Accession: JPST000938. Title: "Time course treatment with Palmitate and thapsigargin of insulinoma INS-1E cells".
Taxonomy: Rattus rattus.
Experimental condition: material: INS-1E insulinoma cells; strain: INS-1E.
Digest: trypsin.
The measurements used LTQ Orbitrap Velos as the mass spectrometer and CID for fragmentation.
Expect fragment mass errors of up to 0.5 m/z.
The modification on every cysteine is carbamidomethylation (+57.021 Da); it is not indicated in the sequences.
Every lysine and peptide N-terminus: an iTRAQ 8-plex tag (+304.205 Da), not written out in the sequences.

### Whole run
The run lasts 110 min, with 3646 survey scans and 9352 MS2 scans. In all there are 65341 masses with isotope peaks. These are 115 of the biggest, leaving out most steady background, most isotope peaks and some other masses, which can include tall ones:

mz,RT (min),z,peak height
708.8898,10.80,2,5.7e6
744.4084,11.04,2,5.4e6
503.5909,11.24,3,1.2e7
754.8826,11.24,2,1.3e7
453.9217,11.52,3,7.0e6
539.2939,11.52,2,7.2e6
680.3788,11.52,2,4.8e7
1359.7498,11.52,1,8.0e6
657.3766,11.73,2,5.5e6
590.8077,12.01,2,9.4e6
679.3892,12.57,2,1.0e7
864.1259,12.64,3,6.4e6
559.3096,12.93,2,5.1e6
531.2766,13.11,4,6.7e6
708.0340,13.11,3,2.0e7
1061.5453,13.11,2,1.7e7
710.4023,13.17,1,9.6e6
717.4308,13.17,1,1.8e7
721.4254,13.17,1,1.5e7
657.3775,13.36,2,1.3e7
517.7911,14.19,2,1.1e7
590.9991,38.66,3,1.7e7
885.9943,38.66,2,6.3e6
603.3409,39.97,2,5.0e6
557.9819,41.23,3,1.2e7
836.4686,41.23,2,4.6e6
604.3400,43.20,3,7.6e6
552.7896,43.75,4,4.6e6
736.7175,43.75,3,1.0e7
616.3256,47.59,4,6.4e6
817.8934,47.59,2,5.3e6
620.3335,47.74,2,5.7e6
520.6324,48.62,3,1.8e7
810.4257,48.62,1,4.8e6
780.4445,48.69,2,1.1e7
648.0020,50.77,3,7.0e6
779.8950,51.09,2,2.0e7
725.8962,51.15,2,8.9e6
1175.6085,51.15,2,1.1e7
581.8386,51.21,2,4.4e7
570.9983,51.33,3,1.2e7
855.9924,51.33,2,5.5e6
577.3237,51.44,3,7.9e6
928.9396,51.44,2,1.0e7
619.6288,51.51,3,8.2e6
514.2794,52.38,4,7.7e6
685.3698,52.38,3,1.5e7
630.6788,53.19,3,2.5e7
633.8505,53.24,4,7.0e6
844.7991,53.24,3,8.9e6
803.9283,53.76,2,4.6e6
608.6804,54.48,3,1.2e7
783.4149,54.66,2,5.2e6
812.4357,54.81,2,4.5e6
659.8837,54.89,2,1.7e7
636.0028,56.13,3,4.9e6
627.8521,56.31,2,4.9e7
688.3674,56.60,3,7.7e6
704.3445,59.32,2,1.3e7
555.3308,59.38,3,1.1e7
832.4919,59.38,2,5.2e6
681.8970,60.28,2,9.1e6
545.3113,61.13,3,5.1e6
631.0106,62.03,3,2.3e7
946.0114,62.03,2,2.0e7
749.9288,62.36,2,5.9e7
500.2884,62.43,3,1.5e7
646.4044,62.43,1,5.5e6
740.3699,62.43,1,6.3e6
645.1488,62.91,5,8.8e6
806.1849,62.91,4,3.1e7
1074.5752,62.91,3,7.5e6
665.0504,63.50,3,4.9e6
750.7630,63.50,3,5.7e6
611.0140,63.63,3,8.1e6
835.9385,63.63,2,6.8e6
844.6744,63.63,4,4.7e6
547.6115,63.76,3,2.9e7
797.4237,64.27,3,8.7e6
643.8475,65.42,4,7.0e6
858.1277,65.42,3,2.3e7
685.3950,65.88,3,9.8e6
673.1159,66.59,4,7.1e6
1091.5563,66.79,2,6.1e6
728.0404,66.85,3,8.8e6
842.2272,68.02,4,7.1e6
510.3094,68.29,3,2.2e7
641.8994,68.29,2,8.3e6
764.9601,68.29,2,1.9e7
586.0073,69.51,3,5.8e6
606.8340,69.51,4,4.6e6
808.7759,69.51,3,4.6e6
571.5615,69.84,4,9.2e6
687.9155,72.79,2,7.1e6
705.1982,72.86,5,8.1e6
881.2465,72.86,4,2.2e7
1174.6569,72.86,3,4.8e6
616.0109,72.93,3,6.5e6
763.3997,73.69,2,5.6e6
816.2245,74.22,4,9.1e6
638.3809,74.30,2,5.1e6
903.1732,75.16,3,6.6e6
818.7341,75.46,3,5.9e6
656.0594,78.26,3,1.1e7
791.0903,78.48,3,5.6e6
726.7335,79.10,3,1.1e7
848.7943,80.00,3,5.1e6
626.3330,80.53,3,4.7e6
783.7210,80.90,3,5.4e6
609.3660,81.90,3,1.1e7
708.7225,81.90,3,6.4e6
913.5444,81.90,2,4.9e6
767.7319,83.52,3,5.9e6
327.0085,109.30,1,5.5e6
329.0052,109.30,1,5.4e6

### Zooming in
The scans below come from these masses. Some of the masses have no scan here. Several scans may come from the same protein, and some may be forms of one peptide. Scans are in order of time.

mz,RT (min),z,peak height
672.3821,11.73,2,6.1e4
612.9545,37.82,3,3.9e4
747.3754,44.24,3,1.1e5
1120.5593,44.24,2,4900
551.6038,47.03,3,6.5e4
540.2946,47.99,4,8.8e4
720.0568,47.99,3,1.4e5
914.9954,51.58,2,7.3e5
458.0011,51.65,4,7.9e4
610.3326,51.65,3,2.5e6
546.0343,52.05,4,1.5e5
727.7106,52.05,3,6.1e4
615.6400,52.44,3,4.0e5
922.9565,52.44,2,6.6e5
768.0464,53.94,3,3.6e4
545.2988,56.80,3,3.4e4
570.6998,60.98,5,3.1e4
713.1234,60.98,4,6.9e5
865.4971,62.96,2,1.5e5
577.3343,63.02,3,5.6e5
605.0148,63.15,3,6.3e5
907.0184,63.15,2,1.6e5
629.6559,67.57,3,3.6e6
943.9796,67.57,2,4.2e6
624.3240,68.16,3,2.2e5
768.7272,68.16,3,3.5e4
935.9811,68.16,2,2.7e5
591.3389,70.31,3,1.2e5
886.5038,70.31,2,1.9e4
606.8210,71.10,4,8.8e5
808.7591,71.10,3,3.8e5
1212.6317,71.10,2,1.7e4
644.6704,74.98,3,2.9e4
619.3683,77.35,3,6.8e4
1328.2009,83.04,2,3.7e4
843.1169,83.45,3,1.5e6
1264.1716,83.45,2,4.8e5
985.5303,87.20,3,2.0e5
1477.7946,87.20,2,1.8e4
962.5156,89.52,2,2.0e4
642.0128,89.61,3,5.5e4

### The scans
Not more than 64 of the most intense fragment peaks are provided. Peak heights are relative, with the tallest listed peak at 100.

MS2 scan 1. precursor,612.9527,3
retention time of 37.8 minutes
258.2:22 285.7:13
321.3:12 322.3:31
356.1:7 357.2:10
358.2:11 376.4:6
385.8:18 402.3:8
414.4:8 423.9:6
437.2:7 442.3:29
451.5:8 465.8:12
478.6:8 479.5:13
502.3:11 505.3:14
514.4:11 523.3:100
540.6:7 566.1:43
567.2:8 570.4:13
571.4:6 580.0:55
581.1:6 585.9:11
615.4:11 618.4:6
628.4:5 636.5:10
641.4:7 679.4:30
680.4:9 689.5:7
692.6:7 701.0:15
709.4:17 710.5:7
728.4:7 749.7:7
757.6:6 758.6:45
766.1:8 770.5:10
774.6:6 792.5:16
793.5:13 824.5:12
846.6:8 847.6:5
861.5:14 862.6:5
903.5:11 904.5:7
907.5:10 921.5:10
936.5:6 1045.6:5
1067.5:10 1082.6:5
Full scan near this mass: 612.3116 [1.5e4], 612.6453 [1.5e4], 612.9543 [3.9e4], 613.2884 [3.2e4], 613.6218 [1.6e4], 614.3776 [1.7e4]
Likeliest peptide: HQAECDLLEDM(ox)R
How sure: 0.99
Source protein: F-BAR and double SH3 domains protein 2 (Fchsd2, A0A0G2K219, Rattus norvegicus)
Annotation: 285.7 b_2 2+, 321.3 b_3 2+, 322.3 y_2, 385.8 b_4 2+, 414.4 a_1, 437.2 y_3, 442.3 b_1, 465.8 b_5 2+, 514.4 b_6-H2O 2+, 523.3 b_6 2+, 566.1 y_4, 567.2 y_4 isotope, 570.4 b_2, 571.4 b_2 isotope, 580.0 b_7 2+, 636.5 b_8 2+, 641.4 b_3, 679.4 y_5, 680.4 y_5 isotope, 701.0 b_9 2+, 758.6 b_10 2+, 770.5 b_4, 792.5 y_6, 907.5 y_7, 1045.6 b_6, 1067.5 y_8

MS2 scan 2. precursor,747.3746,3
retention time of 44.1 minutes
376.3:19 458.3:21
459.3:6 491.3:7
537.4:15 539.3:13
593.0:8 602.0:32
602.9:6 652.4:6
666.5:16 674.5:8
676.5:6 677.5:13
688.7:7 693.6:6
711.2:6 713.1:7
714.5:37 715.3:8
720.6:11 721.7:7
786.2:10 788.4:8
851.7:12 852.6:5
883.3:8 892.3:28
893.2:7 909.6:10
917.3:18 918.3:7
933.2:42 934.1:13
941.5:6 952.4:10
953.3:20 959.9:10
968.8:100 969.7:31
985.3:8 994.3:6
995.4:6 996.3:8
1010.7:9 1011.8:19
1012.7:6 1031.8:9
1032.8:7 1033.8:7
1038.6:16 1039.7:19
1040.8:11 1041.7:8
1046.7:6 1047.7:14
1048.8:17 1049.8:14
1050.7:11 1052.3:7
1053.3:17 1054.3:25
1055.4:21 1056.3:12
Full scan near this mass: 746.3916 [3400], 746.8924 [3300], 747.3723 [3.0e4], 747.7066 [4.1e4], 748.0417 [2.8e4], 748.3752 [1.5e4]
Likeliest peptide: AYLQEEERENSEVSPR
How sure: 0.99
Source protein: Inositol 1,4,5-trisphosphate-gated calcium channel ITPR3 (Itpr3, Q63269, Rattus norvegicus)
Annotation: 376.3 b_1, 458.3 y_4, 537.4 y_9 2+, 539.3 b_2, 602.0 y_10 2+, 652.4 b_3, 666.5 y_11 2+, 674.5 y_6, 788.4 y_7, 851.7 y_14 2+, 892.3 b_12 2+, 909.6 b_5, 917.3 y_8, 918.3 y_8 isotope, 933.2 y_15 2+, 941.5 b_13 2+, 985.3 b_14 2+, 1033.8 b_15 2+, 1038.6 b_6

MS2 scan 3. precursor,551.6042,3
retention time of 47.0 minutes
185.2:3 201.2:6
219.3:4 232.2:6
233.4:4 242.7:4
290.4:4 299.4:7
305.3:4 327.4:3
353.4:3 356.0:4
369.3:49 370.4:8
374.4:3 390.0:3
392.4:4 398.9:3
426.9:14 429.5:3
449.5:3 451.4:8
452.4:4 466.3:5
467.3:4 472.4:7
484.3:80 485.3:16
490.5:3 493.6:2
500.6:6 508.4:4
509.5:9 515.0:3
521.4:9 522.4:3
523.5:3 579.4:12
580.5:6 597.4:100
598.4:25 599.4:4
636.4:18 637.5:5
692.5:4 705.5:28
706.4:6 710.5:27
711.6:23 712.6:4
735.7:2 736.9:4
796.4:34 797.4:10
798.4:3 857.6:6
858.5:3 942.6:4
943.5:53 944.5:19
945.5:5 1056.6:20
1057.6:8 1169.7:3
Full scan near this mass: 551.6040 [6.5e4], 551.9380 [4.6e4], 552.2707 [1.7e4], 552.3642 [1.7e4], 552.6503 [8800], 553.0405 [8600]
Likeliest peptide: SEDCFILDHGR
How sure: 0.99
Source protein: Gelsolin (Gsn, Q68FP1, Rattus norvegicus)
Annotation: 185.2 y_3 2+, 232.2 y_2, 242.7 y_4 2+, 299.4 y_5 2+, 356.0 y_6 2+, 369.3 y_3, 370.4 y_3 isotope, 392.4 b_1, 429.5 y_7 2+, 466.3 y_4-H2O, 472.4 b_5 2+, 484.3 y_4, 485.3 y_4 isotope, 509.5 y_8 2+, 521.4 b_2, 522.4 b_2 isotope, 579.4 y_5-H2O, 580.5 y_5-H2O isotope, 597.4 y_5, 598.4 y_5 isotope, 636.4 b_3, 637.5 b_3 isotope, 692.5 y_6-H2O, 710.5 y_6, 796.4 b_4, 797.4 b_4 isotope, 857.6 y_7, 858.5 y_7 isotope, 943.5 b_5, 944.5 b_5 isotope, 1056.6 b_6, 1057.6 b_6 isotope, 1169.7 b_7

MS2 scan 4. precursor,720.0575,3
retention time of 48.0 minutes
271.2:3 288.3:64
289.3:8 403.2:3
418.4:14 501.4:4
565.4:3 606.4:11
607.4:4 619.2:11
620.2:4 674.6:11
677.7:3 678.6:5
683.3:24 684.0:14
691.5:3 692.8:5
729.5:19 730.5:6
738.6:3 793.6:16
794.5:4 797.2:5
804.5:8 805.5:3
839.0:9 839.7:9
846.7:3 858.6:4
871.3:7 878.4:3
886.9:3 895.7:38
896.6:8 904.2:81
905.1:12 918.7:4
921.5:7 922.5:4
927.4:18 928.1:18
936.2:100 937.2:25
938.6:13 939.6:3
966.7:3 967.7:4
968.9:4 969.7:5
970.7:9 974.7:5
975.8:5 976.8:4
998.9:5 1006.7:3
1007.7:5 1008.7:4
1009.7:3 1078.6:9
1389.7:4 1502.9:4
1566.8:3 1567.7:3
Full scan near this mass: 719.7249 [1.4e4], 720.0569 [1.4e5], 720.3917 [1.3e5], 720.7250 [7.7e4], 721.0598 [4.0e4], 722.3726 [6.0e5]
Likeliest peptide: LM(ox)IDEKGQSEDLR
How sure: 0.99
Source protein: LIM domain kinase 1 (Limk1, P53669, Rattus norvegicus)
Annotation: 271.2 y_2-NH3, 288.3 y_2, 418.4 b_1, 565.4 b_2, 619.2 y_8 2+, 674.6 y_9-H2O 2+, 678.6 b_3, 683.3 y_9 2+, 793.6 b_4, 794.5 b_4 isotope, 804.5 y_7, 805.5 y_7 isotope, 871.3 y_12 2+, 927.4 b_11-H2O 2+ or b_11-NH3 2+, 936.2 b_11 2+

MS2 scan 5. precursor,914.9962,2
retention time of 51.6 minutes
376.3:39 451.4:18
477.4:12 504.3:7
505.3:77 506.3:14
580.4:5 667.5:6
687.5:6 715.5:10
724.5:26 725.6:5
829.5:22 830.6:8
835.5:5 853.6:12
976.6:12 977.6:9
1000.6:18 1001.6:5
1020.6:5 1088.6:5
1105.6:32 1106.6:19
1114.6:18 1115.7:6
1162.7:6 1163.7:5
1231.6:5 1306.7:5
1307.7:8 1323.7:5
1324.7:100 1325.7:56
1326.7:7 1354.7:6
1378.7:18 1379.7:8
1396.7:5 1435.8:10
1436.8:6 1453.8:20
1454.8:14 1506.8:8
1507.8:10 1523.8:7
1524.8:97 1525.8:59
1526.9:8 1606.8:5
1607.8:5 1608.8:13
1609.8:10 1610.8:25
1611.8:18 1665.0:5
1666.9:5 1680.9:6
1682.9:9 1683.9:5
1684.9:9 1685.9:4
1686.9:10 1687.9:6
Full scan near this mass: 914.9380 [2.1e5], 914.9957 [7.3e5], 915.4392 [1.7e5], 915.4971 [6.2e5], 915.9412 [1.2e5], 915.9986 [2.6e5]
Likeliest peptide: AEPLNFEGSEK
How sure: 0.99
Source protein: Beta-hexosaminidase subunit beta (Hexb, Q6AXR4, Rattus norvegicus)
Annotation: 376.3 b_1, 451.4 y_1, 477.4 a_2, 505.3 b_2, 506.3 b_2 isotope, 580.4 y_2, 667.5 y_3, 687.5 a_4, 715.5 b_4, 724.5 y_4, 725.6 y_4 isotope, 829.5 b_5, 830.6 b_5 isotope, 835.5 y_5-H2O, 853.6 y_5, 976.6 b_6, 977.6 b_6 isotope, 1000.6 y_6, 1001.6 y_6 isotope, 1088.6 b_7-NH3, 1105.6 b_7, 1106.6 b_7 isotope, 1114.6 y_7, 1115.7 y_7 isotope, 1162.7 b_8, 1163.7 b_8 isotope, 1231.6 b_9-H2O, 1306.7 y_9-H2O, 1307.7 y_9-NH3, 1324.7 y_9, 1325.7 y_9 isotope, 1378.7 b_10, 1379.7 b_10 isotope, 1435.8 y_10-H2O, 1453.8 y_10, 1454.8 y_10 isotope

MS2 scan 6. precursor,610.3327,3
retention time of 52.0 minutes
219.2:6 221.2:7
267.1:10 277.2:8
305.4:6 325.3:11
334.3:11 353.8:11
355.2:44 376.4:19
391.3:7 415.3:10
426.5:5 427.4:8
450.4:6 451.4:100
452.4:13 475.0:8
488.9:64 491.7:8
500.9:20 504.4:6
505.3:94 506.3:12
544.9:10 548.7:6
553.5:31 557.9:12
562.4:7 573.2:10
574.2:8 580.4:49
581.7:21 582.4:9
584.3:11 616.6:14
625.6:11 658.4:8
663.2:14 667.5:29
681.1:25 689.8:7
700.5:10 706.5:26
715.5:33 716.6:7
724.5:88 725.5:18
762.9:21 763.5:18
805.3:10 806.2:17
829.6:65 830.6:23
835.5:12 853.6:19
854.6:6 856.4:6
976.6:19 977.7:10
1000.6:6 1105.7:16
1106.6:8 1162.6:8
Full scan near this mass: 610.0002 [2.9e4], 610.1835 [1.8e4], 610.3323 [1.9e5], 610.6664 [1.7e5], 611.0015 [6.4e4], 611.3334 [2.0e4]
Same neutral mass as scan 5, at another charge and at about the same time. The peaks in common include that scan's b_7, b_8, y_1, y_2, y_3, y_4, y_5 and y_6.
Likeliest peptide: AEPLNFEGSEK
How sure: 0.99
Source protein: Beta-hexosaminidase subunit beta (Hexb, Q6AXR4, Rattus norvegicus)
Annotation: 334.3 y_3 2+, 376.4 b_1, 415.3 b_5 2+, 427.4 y_5 2+, 451.4 y_1, 452.4 y_1 isotope, 488.9 b_6 2+, 500.9 y_6 2+, 505.3 b_2, 506.3 b_2 isotope, 553.5 b_7 2+, 557.9 y_7 2+, 562.4 y_2-H2O, 580.4 y_2, 584.3 b_3-H2O, 616.6 b_9-H2O 2+, 625.6 b_9 2+, 663.2 y_9 2+, 667.5 y_3, 681.1 b_10-H2O 2+, 689.8 b_10 2+, 706.5 y_4-H2O, 715.5 b_4, 716.6 b_4 isotope, 724.5 y_4, 725.5 y_4 isotope, 829.6 b_5, 830.6 b_5 isotope, 835.5 y_5-H2O, 853.6 y_5, 854.6 y_5 isotope, 976.6 b_6, 977.7 b_6 isotope, 1000.6 y_6, 1105.7 b_7, 1106.6 b_7 isotope, 1162.6 b_8

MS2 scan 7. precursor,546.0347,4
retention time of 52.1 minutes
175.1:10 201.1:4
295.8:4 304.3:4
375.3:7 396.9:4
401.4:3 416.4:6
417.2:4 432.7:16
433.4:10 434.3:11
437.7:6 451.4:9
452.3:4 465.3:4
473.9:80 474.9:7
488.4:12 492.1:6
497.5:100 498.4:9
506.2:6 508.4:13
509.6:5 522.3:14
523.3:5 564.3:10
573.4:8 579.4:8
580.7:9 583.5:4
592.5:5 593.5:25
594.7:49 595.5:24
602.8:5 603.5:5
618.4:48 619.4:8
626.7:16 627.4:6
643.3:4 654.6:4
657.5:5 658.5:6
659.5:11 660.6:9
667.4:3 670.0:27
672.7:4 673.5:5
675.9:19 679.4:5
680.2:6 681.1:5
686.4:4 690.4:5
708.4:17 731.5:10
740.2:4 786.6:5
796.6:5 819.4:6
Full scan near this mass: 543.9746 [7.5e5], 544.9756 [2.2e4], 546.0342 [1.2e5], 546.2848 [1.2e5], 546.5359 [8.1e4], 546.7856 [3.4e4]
Likeliest peptide: ERLQDLEERDAFAER
How sure: 0.99
Source protein: Pre-mRNA-splicing factor ATP-dependent RNA helicase DHX16 (Dhx16, A0A9K3Y7B8, Rattus norvegicus)
Annotation: 175.1 y_1, 304.3 y_2, 375.3 y_3, 432.7 y_7 2+, 434.3 b_1, 473.9 b_5 2+, 488.4 y_8-H2O 2+, 497.5 y_8 2+, 522.3 y_4, 523.3 y_4 isotope, 573.4 b_2-NH3, 593.5 y_5, 594.7 b_7 2+, 618.4 y_10 2+, 659.5 b_8 2+, 670.0 b_14 3+, 675.9 y_11 2+, 690.4 y_6-H2O, 708.4 y_6, 796.6 y_13 2+

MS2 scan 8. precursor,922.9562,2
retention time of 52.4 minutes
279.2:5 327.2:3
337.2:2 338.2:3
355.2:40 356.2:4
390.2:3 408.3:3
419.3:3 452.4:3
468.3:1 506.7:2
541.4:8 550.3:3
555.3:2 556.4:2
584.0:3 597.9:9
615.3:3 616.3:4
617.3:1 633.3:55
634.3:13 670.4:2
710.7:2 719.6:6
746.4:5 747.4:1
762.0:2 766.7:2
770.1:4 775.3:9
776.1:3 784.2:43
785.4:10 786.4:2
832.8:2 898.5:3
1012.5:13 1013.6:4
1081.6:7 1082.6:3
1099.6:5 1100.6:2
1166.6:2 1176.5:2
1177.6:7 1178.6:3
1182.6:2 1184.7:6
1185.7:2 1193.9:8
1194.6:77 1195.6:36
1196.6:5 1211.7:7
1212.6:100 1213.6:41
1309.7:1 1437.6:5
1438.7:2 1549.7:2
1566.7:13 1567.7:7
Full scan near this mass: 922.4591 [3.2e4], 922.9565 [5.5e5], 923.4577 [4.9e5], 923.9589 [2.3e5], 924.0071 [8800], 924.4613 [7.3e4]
Likeliest peptide: NHNDLNSLPQEPY
How sure: 0.99
Source protein: Lysosomal alpha-glucosidase (Gaa, Q6P7A9, Rattus norvegicus)
Annotation: 279.2 y_2, 390.2 y_3-H2O, 408.3 y_3, 419.3 b_1, 550.3 b_7 2+, 556.4 b_2, 597.9 b_8-H2O 2+, 615.3 y_5-H2O, 616.3 y_5-NH3, 617.3 y_5-NH3 isotope, 633.3 y_5, 634.3 y_5 isotope, 746.4 y_6, 747.4 y_6 isotope, 775.3 b_11-NH3 2+ or b_11-H2O 2+, 784.2 b_11 2+, 785.4 b_4, 786.4 b_4 isotope, 898.5 b_5, 1012.5 b_6, 1013.6 b_6 isotope, 1081.6 b_7-H2O, 1099.6 b_7, 1100.6 b_7 isotope, 1184.7 a_8, 1194.6 b_8-H2O, 1195.6 b_8-H2O isotope, 1212.6 b_8, 1213.6 b_8 isotope, 1309.7 b_9, 1437.6 b_10, 1438.7 b_10 isotope, 1549.7 b_11-NH3, 1566.7 b_11, 1567.7 b_11 isotope

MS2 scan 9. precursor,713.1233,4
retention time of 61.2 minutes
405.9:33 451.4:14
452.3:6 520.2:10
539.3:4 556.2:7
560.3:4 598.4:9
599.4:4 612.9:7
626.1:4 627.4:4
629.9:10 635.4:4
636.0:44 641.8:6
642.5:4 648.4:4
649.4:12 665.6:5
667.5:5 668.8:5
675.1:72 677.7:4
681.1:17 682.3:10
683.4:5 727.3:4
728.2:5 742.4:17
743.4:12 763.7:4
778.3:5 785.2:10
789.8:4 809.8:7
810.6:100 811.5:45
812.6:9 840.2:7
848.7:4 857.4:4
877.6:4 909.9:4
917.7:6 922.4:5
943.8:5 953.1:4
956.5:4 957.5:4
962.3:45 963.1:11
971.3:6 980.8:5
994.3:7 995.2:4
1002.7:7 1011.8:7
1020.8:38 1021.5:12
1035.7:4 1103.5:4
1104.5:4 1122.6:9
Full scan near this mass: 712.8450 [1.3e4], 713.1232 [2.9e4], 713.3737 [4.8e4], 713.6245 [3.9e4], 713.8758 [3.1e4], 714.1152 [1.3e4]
Likeliest peptide: SAPSYLDSATRDPSTSVPDFK
How sure: 0.90
Source protein: Protein phosphatase 6, regulatory subunit 1 (Ppp6r1, A0ABK0LTU6, Rattus norvegicus)
Annotation: 405.9 y_4 2+ or b_5 2+, 451.4 y_1, 560.3 b_3, 598.4 y_2, 599.4 y_2 isotope, 649.4 b_10 2+, 681.1 y_16 3+, 785.2 b_12 2+, 810.6 y_4, 811.5 y_4 isotope, 962.3 b_16-H2O 2+, 1020.8 y_16 2+ or b_17 2+

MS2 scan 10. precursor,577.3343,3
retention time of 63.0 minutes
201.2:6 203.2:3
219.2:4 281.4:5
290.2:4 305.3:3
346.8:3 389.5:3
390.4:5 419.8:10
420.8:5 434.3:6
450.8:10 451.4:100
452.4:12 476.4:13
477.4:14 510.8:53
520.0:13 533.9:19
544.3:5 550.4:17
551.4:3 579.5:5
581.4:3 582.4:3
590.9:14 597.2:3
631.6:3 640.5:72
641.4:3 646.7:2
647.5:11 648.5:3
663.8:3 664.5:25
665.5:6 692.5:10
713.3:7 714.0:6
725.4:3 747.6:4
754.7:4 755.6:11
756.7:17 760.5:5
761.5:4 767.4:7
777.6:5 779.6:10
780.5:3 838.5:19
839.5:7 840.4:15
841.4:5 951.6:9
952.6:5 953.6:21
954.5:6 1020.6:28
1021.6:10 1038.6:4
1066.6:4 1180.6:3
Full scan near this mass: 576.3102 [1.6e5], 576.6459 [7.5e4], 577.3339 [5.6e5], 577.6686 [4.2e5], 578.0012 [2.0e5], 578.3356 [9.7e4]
Likeliest peptide: FDEAALSIQK
How sure: 0.99
Source protein: Gamma-soluble NSF attachment protein (Napg, A6IXL2, Rattus norvegicus)
Annotation: 290.2 y_2 2+, 346.8 y_3 2+, 390.4 y_4 2+, 419.8 b_5 2+, 434.3 y_1-NH3, 451.4 y_1, 476.4 b_6 2+, 510.8 b_7-H2O 2+, 520.0 b_7 2+, 550.4 b_2-NH3, 551.4 b_2-NH3 isotope, 579.5 y_2, 692.5 y_3, 767.4 b_4, 779.6 y_4, 780.5 y_4 isotope, 838.5 b_5, 839.5 b_5 isotope, 951.6 b_6, 952.6 b_6 isotope, 1020.6 b_7-H2O, 1021.6 b_7-H2O isotope, 1038.6 b_7

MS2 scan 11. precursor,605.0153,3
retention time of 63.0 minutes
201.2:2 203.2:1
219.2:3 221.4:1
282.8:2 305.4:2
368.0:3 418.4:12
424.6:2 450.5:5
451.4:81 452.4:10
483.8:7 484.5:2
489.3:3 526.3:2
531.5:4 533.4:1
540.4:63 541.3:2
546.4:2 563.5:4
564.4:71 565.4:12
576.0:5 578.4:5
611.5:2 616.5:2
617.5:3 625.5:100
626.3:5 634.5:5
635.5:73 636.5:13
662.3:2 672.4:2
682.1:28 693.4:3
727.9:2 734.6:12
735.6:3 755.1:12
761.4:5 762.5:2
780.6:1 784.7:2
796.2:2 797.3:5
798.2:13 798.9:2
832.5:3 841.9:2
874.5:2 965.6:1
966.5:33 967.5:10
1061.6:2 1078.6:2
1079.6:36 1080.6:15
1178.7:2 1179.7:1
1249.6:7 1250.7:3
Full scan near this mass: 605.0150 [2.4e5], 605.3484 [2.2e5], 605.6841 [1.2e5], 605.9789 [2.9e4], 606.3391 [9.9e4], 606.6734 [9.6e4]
Likeliest peptide: LCDSGELVAIK
How sure: 0.99
Source protein: Glycogen synthase kinase-3 beta (Gsk3b, P18266, Rattus norvegicus)
Annotation: 282.8 y_2 2+, 368.0 y_4 2+, 418.4 b_1, 451.4 y_1, 452.4 y_1 isotope, 483.8 b_6 2+, 531.5 b_7-H2O 2+, 540.4 b_7 2+, 564.4 y_2, 565.4 y_2 isotope, 578.4 b_2, 616.5 b_9-H2O 2+, 617.5 y_3-H2O, 625.5 b_9 2+, 635.5 y_3, 636.5 y_3 isotope, 682.1 b_10 2+, 693.4 b_3, 734.6 y_4, 735.6 y_4 isotope, 966.5 b_6, 967.5 b_6 isotope, 1079.6 b_7, 1080.6 b_7 isotope, 1178.7 b_8, 1179.7 b_8 isotope, 1249.6 b_9, 1250.7 b_9 isotope

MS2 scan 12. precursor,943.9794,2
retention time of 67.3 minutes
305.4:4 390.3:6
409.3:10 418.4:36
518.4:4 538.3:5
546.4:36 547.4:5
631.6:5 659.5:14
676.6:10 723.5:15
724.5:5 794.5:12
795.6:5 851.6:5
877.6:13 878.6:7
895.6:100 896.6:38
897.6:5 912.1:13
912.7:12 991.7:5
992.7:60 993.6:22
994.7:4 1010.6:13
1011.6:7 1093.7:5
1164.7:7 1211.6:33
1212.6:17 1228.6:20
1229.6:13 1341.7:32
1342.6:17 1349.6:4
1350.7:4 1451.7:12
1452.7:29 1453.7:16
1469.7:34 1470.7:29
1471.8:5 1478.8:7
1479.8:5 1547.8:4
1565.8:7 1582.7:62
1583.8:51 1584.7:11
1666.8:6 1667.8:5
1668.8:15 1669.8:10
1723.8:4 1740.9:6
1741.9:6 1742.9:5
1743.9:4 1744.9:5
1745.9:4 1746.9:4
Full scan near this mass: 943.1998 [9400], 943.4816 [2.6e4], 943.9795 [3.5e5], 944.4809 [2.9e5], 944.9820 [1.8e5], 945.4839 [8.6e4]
Likeliest peptide: LQIW(diox)DTAGQESFR
How sure: 0.90
Source protein: Ras-related protein Rab-2A (Rab2a, P05712, Rattus norvegicus)
Annotation: 305.4 y_2-NH3, 390.3 a_1, 409.3 y_3, 418.4 b_1, 518.4 a_2, 538.3 y_4, 546.4 b_2, 547.4 b_2 isotope, 631.6 a_3, 659.5 b_3, 723.5 y_6, 724.5 y_6 isotope, 794.5 y_7, 795.6 y_7 isotope, 877.6 b_4, 878.6 b_4 isotope, 895.6 y_8, 896.6 y_8 isotope, 992.7 b_5, 993.6 b_5 isotope, 1010.6 y_9, 1011.6 y_9 isotope, 1093.7 b_6, 1164.7 b_7, 1211.6 y_10-NH3, 1212.6 y_10-NH3 isotope, 1228.6 y_10, 1229.6 y_10 isotope, 1341.7 y_11, 1342.6 y_11 isotope, 1451.7 y_12-H2O, 1452.7 y_12-NH3, 1453.7 y_12-NH3 isotope, 1469.7 y_12, 1470.7 y_12 isotope, 1478.8 b_10, 1479.8 b_10 isotope, 1547.8 b_11-H2O, 1565.8 b_11

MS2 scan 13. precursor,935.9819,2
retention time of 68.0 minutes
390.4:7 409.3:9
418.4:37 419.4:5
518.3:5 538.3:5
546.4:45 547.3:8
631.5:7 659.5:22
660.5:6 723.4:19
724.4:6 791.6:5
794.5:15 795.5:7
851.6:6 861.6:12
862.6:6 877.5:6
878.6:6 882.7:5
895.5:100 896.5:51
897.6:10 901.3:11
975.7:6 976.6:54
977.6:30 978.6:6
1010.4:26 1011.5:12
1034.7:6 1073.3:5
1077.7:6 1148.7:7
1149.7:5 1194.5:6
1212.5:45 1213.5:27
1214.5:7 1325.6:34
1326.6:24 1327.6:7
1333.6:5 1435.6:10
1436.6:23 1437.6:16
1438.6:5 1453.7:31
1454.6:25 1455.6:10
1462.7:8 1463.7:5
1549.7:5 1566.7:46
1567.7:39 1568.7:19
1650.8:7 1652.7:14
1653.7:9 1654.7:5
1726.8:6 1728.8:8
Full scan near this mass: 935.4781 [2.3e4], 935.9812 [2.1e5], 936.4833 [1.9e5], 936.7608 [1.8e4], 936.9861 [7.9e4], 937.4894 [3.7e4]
Against scan 12, this peptide measures about 16.00 Da lighter. Recurring here: scan 12's b_2, b_3, y_3, y_4, y_6, y_7, y_8 and y_9. Shifted by that mass: scan 12's b_4 to 861.6, b_5 to 976.6, b_6 to 1077.7, b_7 to 1148.7, b_10 to 1462.7.
Likeliest peptide: LQIW(ox)DTAGQESFR
How sure: 0.90
Source protein: Ras-related protein Rab-2A (Rab2a, P05712, Rattus norvegicus)
Annotation: 390.4 a_1, 409.3 y_3, 418.4 b_1, 419.4 b_1 isotope, 518.3 a_2, 538.3 y_4, 546.4 b_2, 547.3 b_2 isotope, 631.5 a_3, 659.5 b_3, 660.5 b_3 isotope, 723.4 y_6, 724.4 y_6 isotope, 794.5 y_7, 795.5 y_7 isotope, 861.6 b_4, 862.6 b_4 isotope, 877.5 y_8-H2O, 895.5 y_8, 896.5 y_8 isotope, 976.6 b_5, 977.6 b_5 isotope, 1010.4 y_9, 1011.5 y_9 isotope, 1077.7 b_6, 1148.7 b_7, 1149.7 b_7 isotope, 1194.5 y_10-H2O, 1212.5 y_10, 1213.5 y_10 isotope, 1325.6 y_11, 1326.6 y_11 isotope, 1435.6 y_12-H2O, 1436.6 y_12-NH3, 1437.6 y_12-NH3 isotope, 1453.7 y_12, 1454.6 y_12 isotope, 1462.7 b_10, 1463.7 b_10 isotope, 1549.7 b_11

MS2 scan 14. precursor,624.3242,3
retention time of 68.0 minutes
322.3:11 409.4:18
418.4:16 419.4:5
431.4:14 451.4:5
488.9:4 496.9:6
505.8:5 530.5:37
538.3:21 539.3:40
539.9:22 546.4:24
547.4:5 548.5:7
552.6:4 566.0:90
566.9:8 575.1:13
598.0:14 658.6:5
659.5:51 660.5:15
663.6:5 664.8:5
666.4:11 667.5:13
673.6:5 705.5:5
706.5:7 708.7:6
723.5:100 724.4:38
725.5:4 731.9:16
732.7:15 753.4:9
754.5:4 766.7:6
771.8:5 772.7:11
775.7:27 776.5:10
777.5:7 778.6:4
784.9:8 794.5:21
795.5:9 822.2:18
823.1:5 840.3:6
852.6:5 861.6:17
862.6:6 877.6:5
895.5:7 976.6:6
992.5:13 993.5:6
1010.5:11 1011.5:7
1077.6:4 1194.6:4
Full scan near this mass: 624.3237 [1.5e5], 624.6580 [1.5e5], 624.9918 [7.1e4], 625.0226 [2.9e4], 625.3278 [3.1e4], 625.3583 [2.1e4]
Same neutral mass as scan 13, in a different charge state and at about the same time. The peaks in common include scan 13's b_5, b_6, y_3, y_4, y_6, y_7, y_8 and y_9.
Likeliest peptide: LQIW(ox)DTAGQESFR
How sure: 0.90
Source protein: Ras-related protein Rab-2A (Rab2a, P05712, Rattus norvegicus)
Annotation: 322.3 y_2, 409.4 y_3, 418.4 b_1, 419.4 b_1 isotope, 431.4 b_4 2+, 505.8 y_9 2+, 530.5 b_6-H2O 2+, 538.3 y_4, 539.3 b_6 2+, 546.4 b_2, 547.4 b_2 isotope, 566.0 b_7-H2O 2+, 575.1 b_7 2+, 598.0 y_10-H2O 2+, 658.6 b_9-H2O 2+, 659.5 b_3, 660.5 b_3 isotope, 663.6 y_11 2+, 666.4 y_5, 667.5 b_9 2+, 705.5 y_6-H2O, 706.5 y_6-NH3, 723.5 y_6, 724.4 y_6 isotope, 731.9 b_10 2+, 775.7 b_11 2+, 794.5 y_7, 795.5 y_7 isotope, 861.6 b_4, 862.6 b_4 isotope, 895.5 y_8, 976.6 b_5, 992.5 y_9-H2O, 1010.5 y_9, 1011.5 y_9 isotope, 1077.6 b_6, 1194.6 y_10-H2O

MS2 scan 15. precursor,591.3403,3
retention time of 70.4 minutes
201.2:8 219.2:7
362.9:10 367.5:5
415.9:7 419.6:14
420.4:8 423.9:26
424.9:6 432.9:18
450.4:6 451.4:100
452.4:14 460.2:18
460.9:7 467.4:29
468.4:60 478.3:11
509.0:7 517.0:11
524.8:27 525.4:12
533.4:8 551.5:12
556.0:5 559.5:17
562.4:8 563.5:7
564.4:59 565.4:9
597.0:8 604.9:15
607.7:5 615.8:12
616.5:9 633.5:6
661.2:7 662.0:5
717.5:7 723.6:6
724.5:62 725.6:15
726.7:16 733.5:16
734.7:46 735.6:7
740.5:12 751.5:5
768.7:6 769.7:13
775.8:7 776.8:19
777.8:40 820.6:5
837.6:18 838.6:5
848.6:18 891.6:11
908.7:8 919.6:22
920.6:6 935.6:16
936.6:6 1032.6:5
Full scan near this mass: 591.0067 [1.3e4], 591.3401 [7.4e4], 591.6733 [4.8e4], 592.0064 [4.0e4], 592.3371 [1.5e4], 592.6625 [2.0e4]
Likeliest peptide: M(ox)VWTPLCLK
How sure: 0.99
Source protein: Hydroxymethylglutaryl-CoA synthase (Hmgcs1, A0A8I6AX76, Rattus norvegicus)
Annotation: 362.9 y_3 2+, 419.6 y_4 2+, 451.4 y_1, 524.8 b_6 2+, 533.4 b_2-H2O, 551.5 b_2, 564.4 y_2, 565.4 y_2 isotope, 604.9 b_7 2+, 724.5 y_3, 725.6 y_3 isotope, 837.6 y_4, 935.6 b_5, 936.6 b_5 isotope

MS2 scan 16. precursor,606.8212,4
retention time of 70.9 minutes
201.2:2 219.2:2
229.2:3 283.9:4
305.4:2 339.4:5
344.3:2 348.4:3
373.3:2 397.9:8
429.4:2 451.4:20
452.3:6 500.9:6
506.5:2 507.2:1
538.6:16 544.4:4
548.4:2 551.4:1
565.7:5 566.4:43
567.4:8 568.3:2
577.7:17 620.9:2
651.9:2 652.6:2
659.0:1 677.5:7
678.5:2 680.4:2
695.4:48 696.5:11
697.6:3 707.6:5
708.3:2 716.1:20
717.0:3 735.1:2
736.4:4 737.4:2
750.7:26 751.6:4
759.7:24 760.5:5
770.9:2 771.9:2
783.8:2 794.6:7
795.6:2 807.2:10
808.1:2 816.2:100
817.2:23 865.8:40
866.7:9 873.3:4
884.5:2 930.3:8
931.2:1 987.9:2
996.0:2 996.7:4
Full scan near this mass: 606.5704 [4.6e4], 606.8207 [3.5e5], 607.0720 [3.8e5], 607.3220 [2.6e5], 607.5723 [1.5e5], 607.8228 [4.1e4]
Likeliest peptide: M(ox)VEGFFDRGASIVEDK
How sure: 0.99
Source protein: Glutamate dehydrogenase 1, mitochondrial (Glud1, P10860, Rattus norvegicus)
Annotation: 283.9 y_2 2+, 348.4 y_3 2+, 397.9 y_4 2+, 451.4 y_1, 452.3 b_1, 551.4 b_2, 566.4 y_2, 567.4 y_2 isotope, 677.5 y_3-H2O, 678.5 y_3-H2O isotope, 695.4 y_3, 696.5 y_3 isotope, 716.1 b_10 2+, 750.7 b_11-H2O 2+, 759.7 b_11 2+, 794.6 y_4, 795.6 y_4 isotope, 807.2 b_12-H2O 2+, 816.2 b_12 2+, 865.8 b_13 2+, 884.5 b_5, 930.3 b_14 2+

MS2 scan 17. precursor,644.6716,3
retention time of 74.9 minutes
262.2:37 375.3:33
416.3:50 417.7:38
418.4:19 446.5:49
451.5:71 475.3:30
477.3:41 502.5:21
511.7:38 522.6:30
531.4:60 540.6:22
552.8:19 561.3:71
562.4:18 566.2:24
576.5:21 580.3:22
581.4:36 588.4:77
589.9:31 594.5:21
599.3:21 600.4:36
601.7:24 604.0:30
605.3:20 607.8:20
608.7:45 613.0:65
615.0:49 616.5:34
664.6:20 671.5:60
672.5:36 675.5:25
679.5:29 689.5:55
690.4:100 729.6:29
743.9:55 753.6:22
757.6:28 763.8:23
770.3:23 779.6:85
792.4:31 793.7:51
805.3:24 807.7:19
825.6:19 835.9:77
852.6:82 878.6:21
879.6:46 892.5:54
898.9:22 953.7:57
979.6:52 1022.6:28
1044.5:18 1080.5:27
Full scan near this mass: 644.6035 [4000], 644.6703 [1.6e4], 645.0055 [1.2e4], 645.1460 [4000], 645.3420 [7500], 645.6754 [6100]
Likeliest peptide: GLLTYTSW(ox)EDALSR
How sure: 0.90
Source protein: NADH-ubiquinone oxidoreductase 75 kDa subunit, mitochondrial (Ndufs1, Q66HF1, Rattus norvegicus)
Annotation: 262.2 y_2, 375.3 y_3, 446.5 y_4, 475.3 b_2, 561.3 y_5, 562.4 y_5 isotope, 588.4 b_3, 613.0 b_8-H2O 2+, 671.5 b_4-H2O, 689.5 b_4, 690.4 y_6, 729.6 y_12 2+, 743.9 b_10 2+, 779.6 b_11 2+, 835.9 b_12 2+, 852.6 b_5, 879.6 b_13 2+, 892.5 y_7, 953.7 b_6, 979.6 y_8, 1022.6 b_7-H2O, 1080.5 y_9

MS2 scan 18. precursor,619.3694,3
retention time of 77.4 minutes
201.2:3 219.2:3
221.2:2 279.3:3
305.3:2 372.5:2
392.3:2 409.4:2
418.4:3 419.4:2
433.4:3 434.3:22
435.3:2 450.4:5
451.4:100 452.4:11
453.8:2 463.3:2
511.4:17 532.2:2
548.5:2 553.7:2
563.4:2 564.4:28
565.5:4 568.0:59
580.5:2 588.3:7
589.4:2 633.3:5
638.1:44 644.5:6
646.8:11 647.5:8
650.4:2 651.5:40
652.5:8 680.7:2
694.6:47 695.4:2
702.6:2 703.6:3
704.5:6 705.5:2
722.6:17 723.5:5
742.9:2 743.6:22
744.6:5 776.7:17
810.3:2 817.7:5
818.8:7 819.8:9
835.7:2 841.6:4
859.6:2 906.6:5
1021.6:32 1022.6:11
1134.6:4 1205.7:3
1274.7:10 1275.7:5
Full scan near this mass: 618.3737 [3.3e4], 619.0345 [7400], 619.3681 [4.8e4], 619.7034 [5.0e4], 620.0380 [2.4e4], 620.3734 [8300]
Likeliest peptide: EPLVYDLASLK
How sure: 0.99
Source protein: Ring finger protein 25 (Rnf25, A0ABK0LA20, Rattus norvegicus)
Annotation: 418.4 y_5 2+, 433.4 y_1-H2O, 434.3 b_1, 435.3 b_1 isotope, 451.4 y_1, 452.4 y_1 isotope, 511.4 b_6 2+, 564.4 y_2, 565.5 y_2 isotope, 568.0 b_7 2+, 638.1 b_9-H2O 2+, 644.5 b_3, 646.8 b_9 2+, 651.5 y_3, 652.5 y_3 isotope, 694.6 b_10-H2O 2+, 704.5 y_4-H2O, 705.5 y_4-H2O isotope, 722.6 y_4, 723.5 y_4 isotope, 743.6 b_4, 744.6 b_4 isotope, 835.7 y_5, 906.6 b_5, 1021.6 b_6, 1022.6 b_6 isotope, 1134.6 b_7, 1205.7 b_8, 1274.7 b_9-H2O, 1275.7 b_9-H2O isotope

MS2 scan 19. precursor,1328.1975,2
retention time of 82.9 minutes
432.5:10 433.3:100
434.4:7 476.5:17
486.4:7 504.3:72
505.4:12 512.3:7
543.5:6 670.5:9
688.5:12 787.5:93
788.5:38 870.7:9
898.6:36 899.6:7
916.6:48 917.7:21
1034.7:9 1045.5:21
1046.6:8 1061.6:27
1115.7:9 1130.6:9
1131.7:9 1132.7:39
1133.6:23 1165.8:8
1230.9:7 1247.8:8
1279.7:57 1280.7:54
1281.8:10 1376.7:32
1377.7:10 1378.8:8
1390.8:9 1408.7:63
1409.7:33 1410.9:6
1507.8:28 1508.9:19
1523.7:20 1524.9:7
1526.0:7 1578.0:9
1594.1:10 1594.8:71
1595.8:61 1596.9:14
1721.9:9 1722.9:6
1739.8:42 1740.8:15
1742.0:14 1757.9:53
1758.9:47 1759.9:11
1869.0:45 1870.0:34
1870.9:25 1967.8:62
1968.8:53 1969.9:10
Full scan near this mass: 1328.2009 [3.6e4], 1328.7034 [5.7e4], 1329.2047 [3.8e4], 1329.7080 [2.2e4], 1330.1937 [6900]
Likeliest peptide: QAPSPLYSVEFSEEPFGVIVR
How sure: 0.99
Source protein: Lysosomal alpha-glucosidase (Gaa, Q6P7A9, Rattus norvegicus)
Annotation: 433.3 b_1, 434.4 b_1 isotope, 476.5 a_2, 504.3 b_2, 505.4 b_2 isotope, 543.5 y_5, 670.5 b_4-H2O, 688.5 b_4, 787.5 y_7, 788.5 y_7 isotope, 870.7 y_15-H2O 2+ or a_6, 898.6 b_6, 916.6 y_8, 917.7 y_8 isotope, 1045.5 y_9, 1046.6 y_9 isotope, 1061.6 b_7, 1130.6 b_8-H2O, 1132.7 y_10, 1133.6 y_10 isotope, 1230.9 b_9-NH3, 1247.8 b_9, 1279.7 y_11, 1280.7 y_11 isotope, 1376.7 b_10, 1377.7 b_10 isotope, 1390.8 y_12-H2O, 1408.7 y_12, 1409.7 y_12 isotope, 1507.8 y_13, 1508.9 y_13 isotope, 1594.8 y_14, 1595.8 y_14 isotope, 1721.9 b_13-H2O, 1739.8 b_13, 1740.8 b_13 isotope, 1757.9 y_15, 1758.9 y_15 isotope, 1869.0 b_14, 1870.0 b_14 isotope

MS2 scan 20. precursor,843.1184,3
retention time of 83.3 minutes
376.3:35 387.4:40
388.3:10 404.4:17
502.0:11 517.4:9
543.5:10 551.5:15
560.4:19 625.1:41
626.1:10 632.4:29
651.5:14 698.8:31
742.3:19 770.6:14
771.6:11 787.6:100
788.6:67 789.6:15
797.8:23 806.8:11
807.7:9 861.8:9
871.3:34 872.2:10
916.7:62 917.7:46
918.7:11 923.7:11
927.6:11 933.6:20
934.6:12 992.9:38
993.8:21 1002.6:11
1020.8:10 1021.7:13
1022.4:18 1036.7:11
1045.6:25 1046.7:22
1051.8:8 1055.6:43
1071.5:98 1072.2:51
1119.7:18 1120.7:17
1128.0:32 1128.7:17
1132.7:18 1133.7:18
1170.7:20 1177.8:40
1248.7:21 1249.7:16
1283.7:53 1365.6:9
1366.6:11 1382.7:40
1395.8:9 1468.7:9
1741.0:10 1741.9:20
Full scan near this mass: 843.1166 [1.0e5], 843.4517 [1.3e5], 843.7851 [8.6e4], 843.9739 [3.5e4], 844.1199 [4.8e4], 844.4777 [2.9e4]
Against scan 19, this peptide measures about 128.05 Da lighter. Shared peaks include that scan's y_5, y_7, y_8, y_9 and y_10. Shifted by that mass: that scan's b_2 to 376.3 (b_1 here), b_4 to 560.4 (b_3 here), b_6 to 770.6 (b_5 here), b_7 to 933.6 (b_6 here), b_9 to 1119.7 (b_8 here).
Likeliest peptide: APSPLYSVEFSEEPFGVIVR
How sure: 0.99
Source protein: Lysosomal alpha-glucosidase (Gaa, Q6P7A9, Rattus norvegicus)
Annotation: 376.3 b_1, 387.4 y_3, 388.3 y_3 isotope, 543.5 y_5, 560.4 b_3, 625.1 b_9 2+, 698.8 b_10 2+, 742.3 b_11 2+, 770.6 b_5, 787.6 y_7, 806.8 b_12 2+, 871.3 b_13 2+, 916.7 y_8, 917.7 y_8 isotope, 933.6 b_6, 934.6 b_6 isotope, 992.9 b_15 2+, 1002.6 b_7-H2O, 1020.8 b_7, 1021.7 b_16 2+, 1045.6 y_9, 1071.5 b_17 2+, 1119.7 b_8, 1128.0 b_18 2+, 1132.7 y_10, 1248.7 b_9, 1249.7 b_9 isotope, 1395.8 b_10, 1741.0 b_13

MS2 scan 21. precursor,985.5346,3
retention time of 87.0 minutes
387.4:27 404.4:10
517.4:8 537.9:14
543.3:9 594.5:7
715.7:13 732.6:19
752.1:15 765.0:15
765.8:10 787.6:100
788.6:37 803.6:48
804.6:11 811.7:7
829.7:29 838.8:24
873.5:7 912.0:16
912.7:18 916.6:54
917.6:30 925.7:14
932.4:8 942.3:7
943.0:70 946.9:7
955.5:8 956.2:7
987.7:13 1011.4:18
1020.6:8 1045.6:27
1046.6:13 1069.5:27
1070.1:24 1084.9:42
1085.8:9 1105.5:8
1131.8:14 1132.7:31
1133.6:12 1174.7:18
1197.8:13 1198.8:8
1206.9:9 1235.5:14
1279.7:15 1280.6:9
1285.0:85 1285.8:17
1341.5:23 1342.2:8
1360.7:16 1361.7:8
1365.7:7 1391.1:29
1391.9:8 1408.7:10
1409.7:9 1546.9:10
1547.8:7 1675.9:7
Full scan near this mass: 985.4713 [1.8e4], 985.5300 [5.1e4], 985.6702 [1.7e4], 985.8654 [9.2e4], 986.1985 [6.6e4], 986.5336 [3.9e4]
Against scan 19, this peptide measures about 299.20 Da heavier. The peaks in common include scan 19's y_7, y_8, y_9, y_10, y_11 and y_12. Moved by the same mass: that scan's b_1 to 732.6 (b_4 here), b_2 to 803.6 (b_5 here), b_4 to 987.7 (b_7 here), b_9 to 1546.9 (b_12 here).
Likeliest peptide: VLSQAPSPLYSVEFSEEPFGVIVR
How sure: 0.99
Source protein: Lysosomal alpha-glucosidase (Gaa, Q6P7A9, Rattus norvegicus)
Annotation: 387.4 y_3, 404.4 b_1, 517.4 b_2, 732.6 b_4, 765.0 b_12-H2O 2+, 787.6 y_7, 788.6 y_7 isotope, 803.6 b_5, 804.6 b_5 isotope, 829.7 b_13-H2O 2+, 838.8 b_13 2+, 912.0 b_14 2+, 916.6 y_8, 917.6 y_8 isotope, 955.5 b_15 2+, 987.7 b_7, 1011.4 b_16-H2O 2+, 1045.6 y_9, 1046.6 y_9 isotope, 1084.9 b_17 2+ or b_8, 1132.7 y_10, 1133.6 y_10 isotope, 1197.8 b_9 or b_19-H2O 2+, 1206.9 b_19 2+, 1235.5 b_20 2+, 1279.7 y_11, 1280.6 y_11 isotope, 1285.0 b_21 2+, 1341.5 b_22 2+, 1391.1 b_23 2+, 1408.7 y_12, 1409.7 y_12 isotope, 1546.9 b_12, 1547.8 b_12 isotope

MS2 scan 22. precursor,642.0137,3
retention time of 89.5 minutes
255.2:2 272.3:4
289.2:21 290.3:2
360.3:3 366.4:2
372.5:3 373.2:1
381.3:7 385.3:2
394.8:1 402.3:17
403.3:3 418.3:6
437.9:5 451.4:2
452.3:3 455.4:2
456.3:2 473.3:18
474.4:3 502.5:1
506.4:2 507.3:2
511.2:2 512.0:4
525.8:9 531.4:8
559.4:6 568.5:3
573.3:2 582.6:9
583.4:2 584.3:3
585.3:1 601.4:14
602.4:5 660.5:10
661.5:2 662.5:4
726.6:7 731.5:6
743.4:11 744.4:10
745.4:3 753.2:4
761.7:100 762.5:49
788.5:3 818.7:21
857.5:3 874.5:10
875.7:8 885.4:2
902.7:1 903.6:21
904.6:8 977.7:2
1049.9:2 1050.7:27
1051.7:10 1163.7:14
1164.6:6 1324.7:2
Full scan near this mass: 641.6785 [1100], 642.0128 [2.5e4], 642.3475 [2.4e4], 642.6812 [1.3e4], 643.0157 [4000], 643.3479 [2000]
Likeliest peptide: LLEAGDFICQALNR
How sure: 0.99
Source protein: Hydroxymethylglutaryl-CoA lyase, mitochondrial (Hmgcl, P97519, Rattus norvegicus)
Annotation: 272.3 y_2-NH3, 289.2 y_2, 381.3 y_6 2+, 385.3 y_3-NH3, 402.3 y_3, 403.3 y_3 isotope, 418.3 b_1, 437.9 y_7 2+, 456.3 y_4-NH3, 473.3 y_4, 474.4 y_4 isotope, 525.8 b_7 2+, 531.4 b_2, 582.6 b_8 2+, 584.3 y_5-NH3, 585.3 y_5-NH3 isotope, 601.4 y_5, 602.4 y_5 isotope, 660.5 b_3, 661.5 b_3 isotope, 662.5 b_9 2+, 726.6 b_10 2+, 731.5 b_4, 743.4 y_6-H2O, 761.7 b_11 2+, 788.5 b_5, 818.7 b_12 2+, 874.5 y_7, 903.6 b_6, 904.6 b_6 isotope, 1050.7 b_7, 1051.7 b_7 isotope, 1163.7 b_8, 1164.6 b_8 isotope

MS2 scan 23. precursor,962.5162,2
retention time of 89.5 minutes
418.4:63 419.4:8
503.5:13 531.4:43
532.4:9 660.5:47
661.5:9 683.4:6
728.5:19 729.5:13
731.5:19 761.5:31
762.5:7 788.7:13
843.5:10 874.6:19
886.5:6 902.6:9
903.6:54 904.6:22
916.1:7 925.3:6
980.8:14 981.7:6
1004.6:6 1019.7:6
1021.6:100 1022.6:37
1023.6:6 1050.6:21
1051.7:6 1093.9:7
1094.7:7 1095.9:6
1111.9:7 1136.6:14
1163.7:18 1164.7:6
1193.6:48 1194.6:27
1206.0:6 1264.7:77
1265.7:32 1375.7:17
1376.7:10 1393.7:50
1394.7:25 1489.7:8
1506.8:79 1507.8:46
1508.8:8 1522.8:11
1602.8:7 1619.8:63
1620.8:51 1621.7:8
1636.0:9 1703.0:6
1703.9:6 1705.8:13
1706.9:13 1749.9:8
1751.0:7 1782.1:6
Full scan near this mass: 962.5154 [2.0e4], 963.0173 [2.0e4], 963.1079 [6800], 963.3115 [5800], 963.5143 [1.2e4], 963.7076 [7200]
The same neutral mass as scan 22, at another charge and at about the same time. Recurring here: that scan's b_2, b_3, b_4, b_5, b_6, b_7, b_8 and y_7.
Likeliest peptide: LLEAGDFICQALNR
How sure: 0.99
Source protein: Hydroxymethylglutaryl-CoA lyase, mitochondrial (Hmgcl, P97519, Rattus norvegicus)
Annotation: 418.4 b_1, 419.4 b_1 isotope, 503.5 a_2, 531.4 b_2, 532.4 b_2 isotope, 660.5 b_3, 661.5 b_3 isotope, 731.5 b_4, 761.5 y_6, 762.5 y_6 isotope, 788.7 b_5, 874.6 y_7, 886.5 b_6-NH3, 903.6 b_6, 904.6 b_6 isotope, 1004.6 y_8-NH3, 1021.6 y_8, 1022.6 y_8 isotope, 1050.6 b_7, 1051.7 b_7 isotope, 1136.6 y_9, 1163.7 b_8, 1164.7 b_8 isotope, 1193.6 y_10, 1194.6 y_10 isotope, 1264.7 y_11, 1265.7 y_11 isotope, 1375.7 y_12-H2O, 1393.7 y_12, 1394.7 y_12 isotope, 1489.7 y_13-NH3, 1506.8 y_13, 1507.8 y_13 isotope, 1522.8 b_11, 1636.0 b_12, 1749.9 b_13, 1751.0 b_13 isotope

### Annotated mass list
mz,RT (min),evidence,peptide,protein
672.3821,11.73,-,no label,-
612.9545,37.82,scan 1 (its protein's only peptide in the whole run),HQAECDLLEDM(ox)R,Fchsd2 (rests on one peptide)
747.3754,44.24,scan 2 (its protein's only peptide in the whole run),AYLQEEERENSEVSPR,Itpr3 (rests on one peptide)
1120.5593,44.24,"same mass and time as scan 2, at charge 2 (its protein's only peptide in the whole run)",AYLQEEERENSEVSPR,Itpr3 (rests on one peptide)
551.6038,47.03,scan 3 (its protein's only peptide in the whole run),SEDCFILDHGR,Gsn (rests on one peptide)
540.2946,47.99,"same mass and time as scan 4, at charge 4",LM(ox)IDEKGQSEDLR,Limk1
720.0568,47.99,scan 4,LM(ox)IDEKGQSEDLR,Limk1
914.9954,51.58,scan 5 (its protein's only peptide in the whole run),AEPLNFEGSEK,Hexb (rests on one peptide)
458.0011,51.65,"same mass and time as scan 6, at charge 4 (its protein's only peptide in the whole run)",AEPLNFEGSEK,Hexb (rests on one peptide)
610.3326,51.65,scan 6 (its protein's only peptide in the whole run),AEPLNFEGSEK,Hexb (rests on one peptide)
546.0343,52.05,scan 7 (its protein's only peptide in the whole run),ERLQDLEERDAFAER,Dhx16 (rests on one peptide)
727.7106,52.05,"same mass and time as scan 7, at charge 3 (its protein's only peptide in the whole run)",ERLQDLEERDAFAER,Dhx16 (rests on one peptide)
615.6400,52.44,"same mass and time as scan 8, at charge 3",NHNDLNSLPQEPY,Gaa
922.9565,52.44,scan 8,NHNDLNSLPQEPY,Gaa
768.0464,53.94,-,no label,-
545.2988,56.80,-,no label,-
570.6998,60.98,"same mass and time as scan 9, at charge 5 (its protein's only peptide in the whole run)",SAPSYLDSATRDPSTSVPDFK,Ppp6r1 (rests on one peptide)
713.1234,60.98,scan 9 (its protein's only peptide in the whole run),SAPSYLDSATRDPSTSVPDFK,Ppp6r1 (rests on one peptide)
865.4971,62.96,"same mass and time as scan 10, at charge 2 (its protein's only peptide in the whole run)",FDEAALSIQK,Napg (rests on one peptide)
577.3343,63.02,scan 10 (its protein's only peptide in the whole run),FDEAALSIQK,Napg (rests on one peptide)
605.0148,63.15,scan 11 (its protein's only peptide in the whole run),LCDSGELVAIK,Gsk3b (rests on one peptide)
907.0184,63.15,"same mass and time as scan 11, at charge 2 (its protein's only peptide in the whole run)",LCDSGELVAIK,Gsk3b (rests on one peptide)
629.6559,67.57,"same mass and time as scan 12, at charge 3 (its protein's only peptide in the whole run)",LQIW(diox)DTAGQESFR,Rab2a (rests on one peptide)
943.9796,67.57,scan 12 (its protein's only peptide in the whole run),LQIW(diox)DTAGQESFR,Rab2a (rests on one peptide)
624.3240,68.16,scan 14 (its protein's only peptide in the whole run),LQIW(ox)DTAGQESFR,Rab2a (rests on one peptide)
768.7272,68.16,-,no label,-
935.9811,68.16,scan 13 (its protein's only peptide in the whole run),LQIW(ox)DTAGQESFR,Rab2a (rests on one peptide)
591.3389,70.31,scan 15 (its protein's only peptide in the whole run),M(ox)VWTPLCLK,Hmgcs1 (rests on one peptide)
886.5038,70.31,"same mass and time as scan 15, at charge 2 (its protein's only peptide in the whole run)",M(ox)VWTPLCLK,Hmgcs1 (rests on one peptide)
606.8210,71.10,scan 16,M(ox)VEGFFDRGASIVEDK,Glud1
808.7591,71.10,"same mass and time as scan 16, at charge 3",M(ox)VEGFFDRGASIVEDK,Glud1
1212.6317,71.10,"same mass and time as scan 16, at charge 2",M(ox)VEGFFDRGASIVEDK,Glud1
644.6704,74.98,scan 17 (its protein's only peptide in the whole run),GLLTYTSW(ox)EDALSR,Ndufs1 (rests on one peptide)
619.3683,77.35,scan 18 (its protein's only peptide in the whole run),EPLVYDLASLK,Rnf25 (rests on one peptide)
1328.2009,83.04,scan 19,QAPSPLYSVEFSEEPFGVIVR,Gaa
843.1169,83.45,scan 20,APSPLYSVEFSEEPFGVIVR,Gaa
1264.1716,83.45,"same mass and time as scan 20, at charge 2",APSPLYSVEFSEEPFGVIVR,Gaa
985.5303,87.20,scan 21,VLSQAPSPLYSVEFSEEPFGVIVR,Gaa
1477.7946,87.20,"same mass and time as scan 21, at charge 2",VLSQAPSPLYSVEFSEEPFGVIVR,Gaa
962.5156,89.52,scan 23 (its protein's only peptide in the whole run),LLEAGDFICQALNR,Hmgcl (rests on one peptide)
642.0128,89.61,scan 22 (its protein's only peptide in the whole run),LLEAGDFICQALNR,Hmgcl (rests on one peptide)

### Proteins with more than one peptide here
- Scans 8, 19, 20 and 21: 4 peptides of Lysosomal alpha-glucosidase (Gaa, Q6P7A9, Rattus norvegicus). These scans cover residues 200-223 and 673-685 of its 953 residues.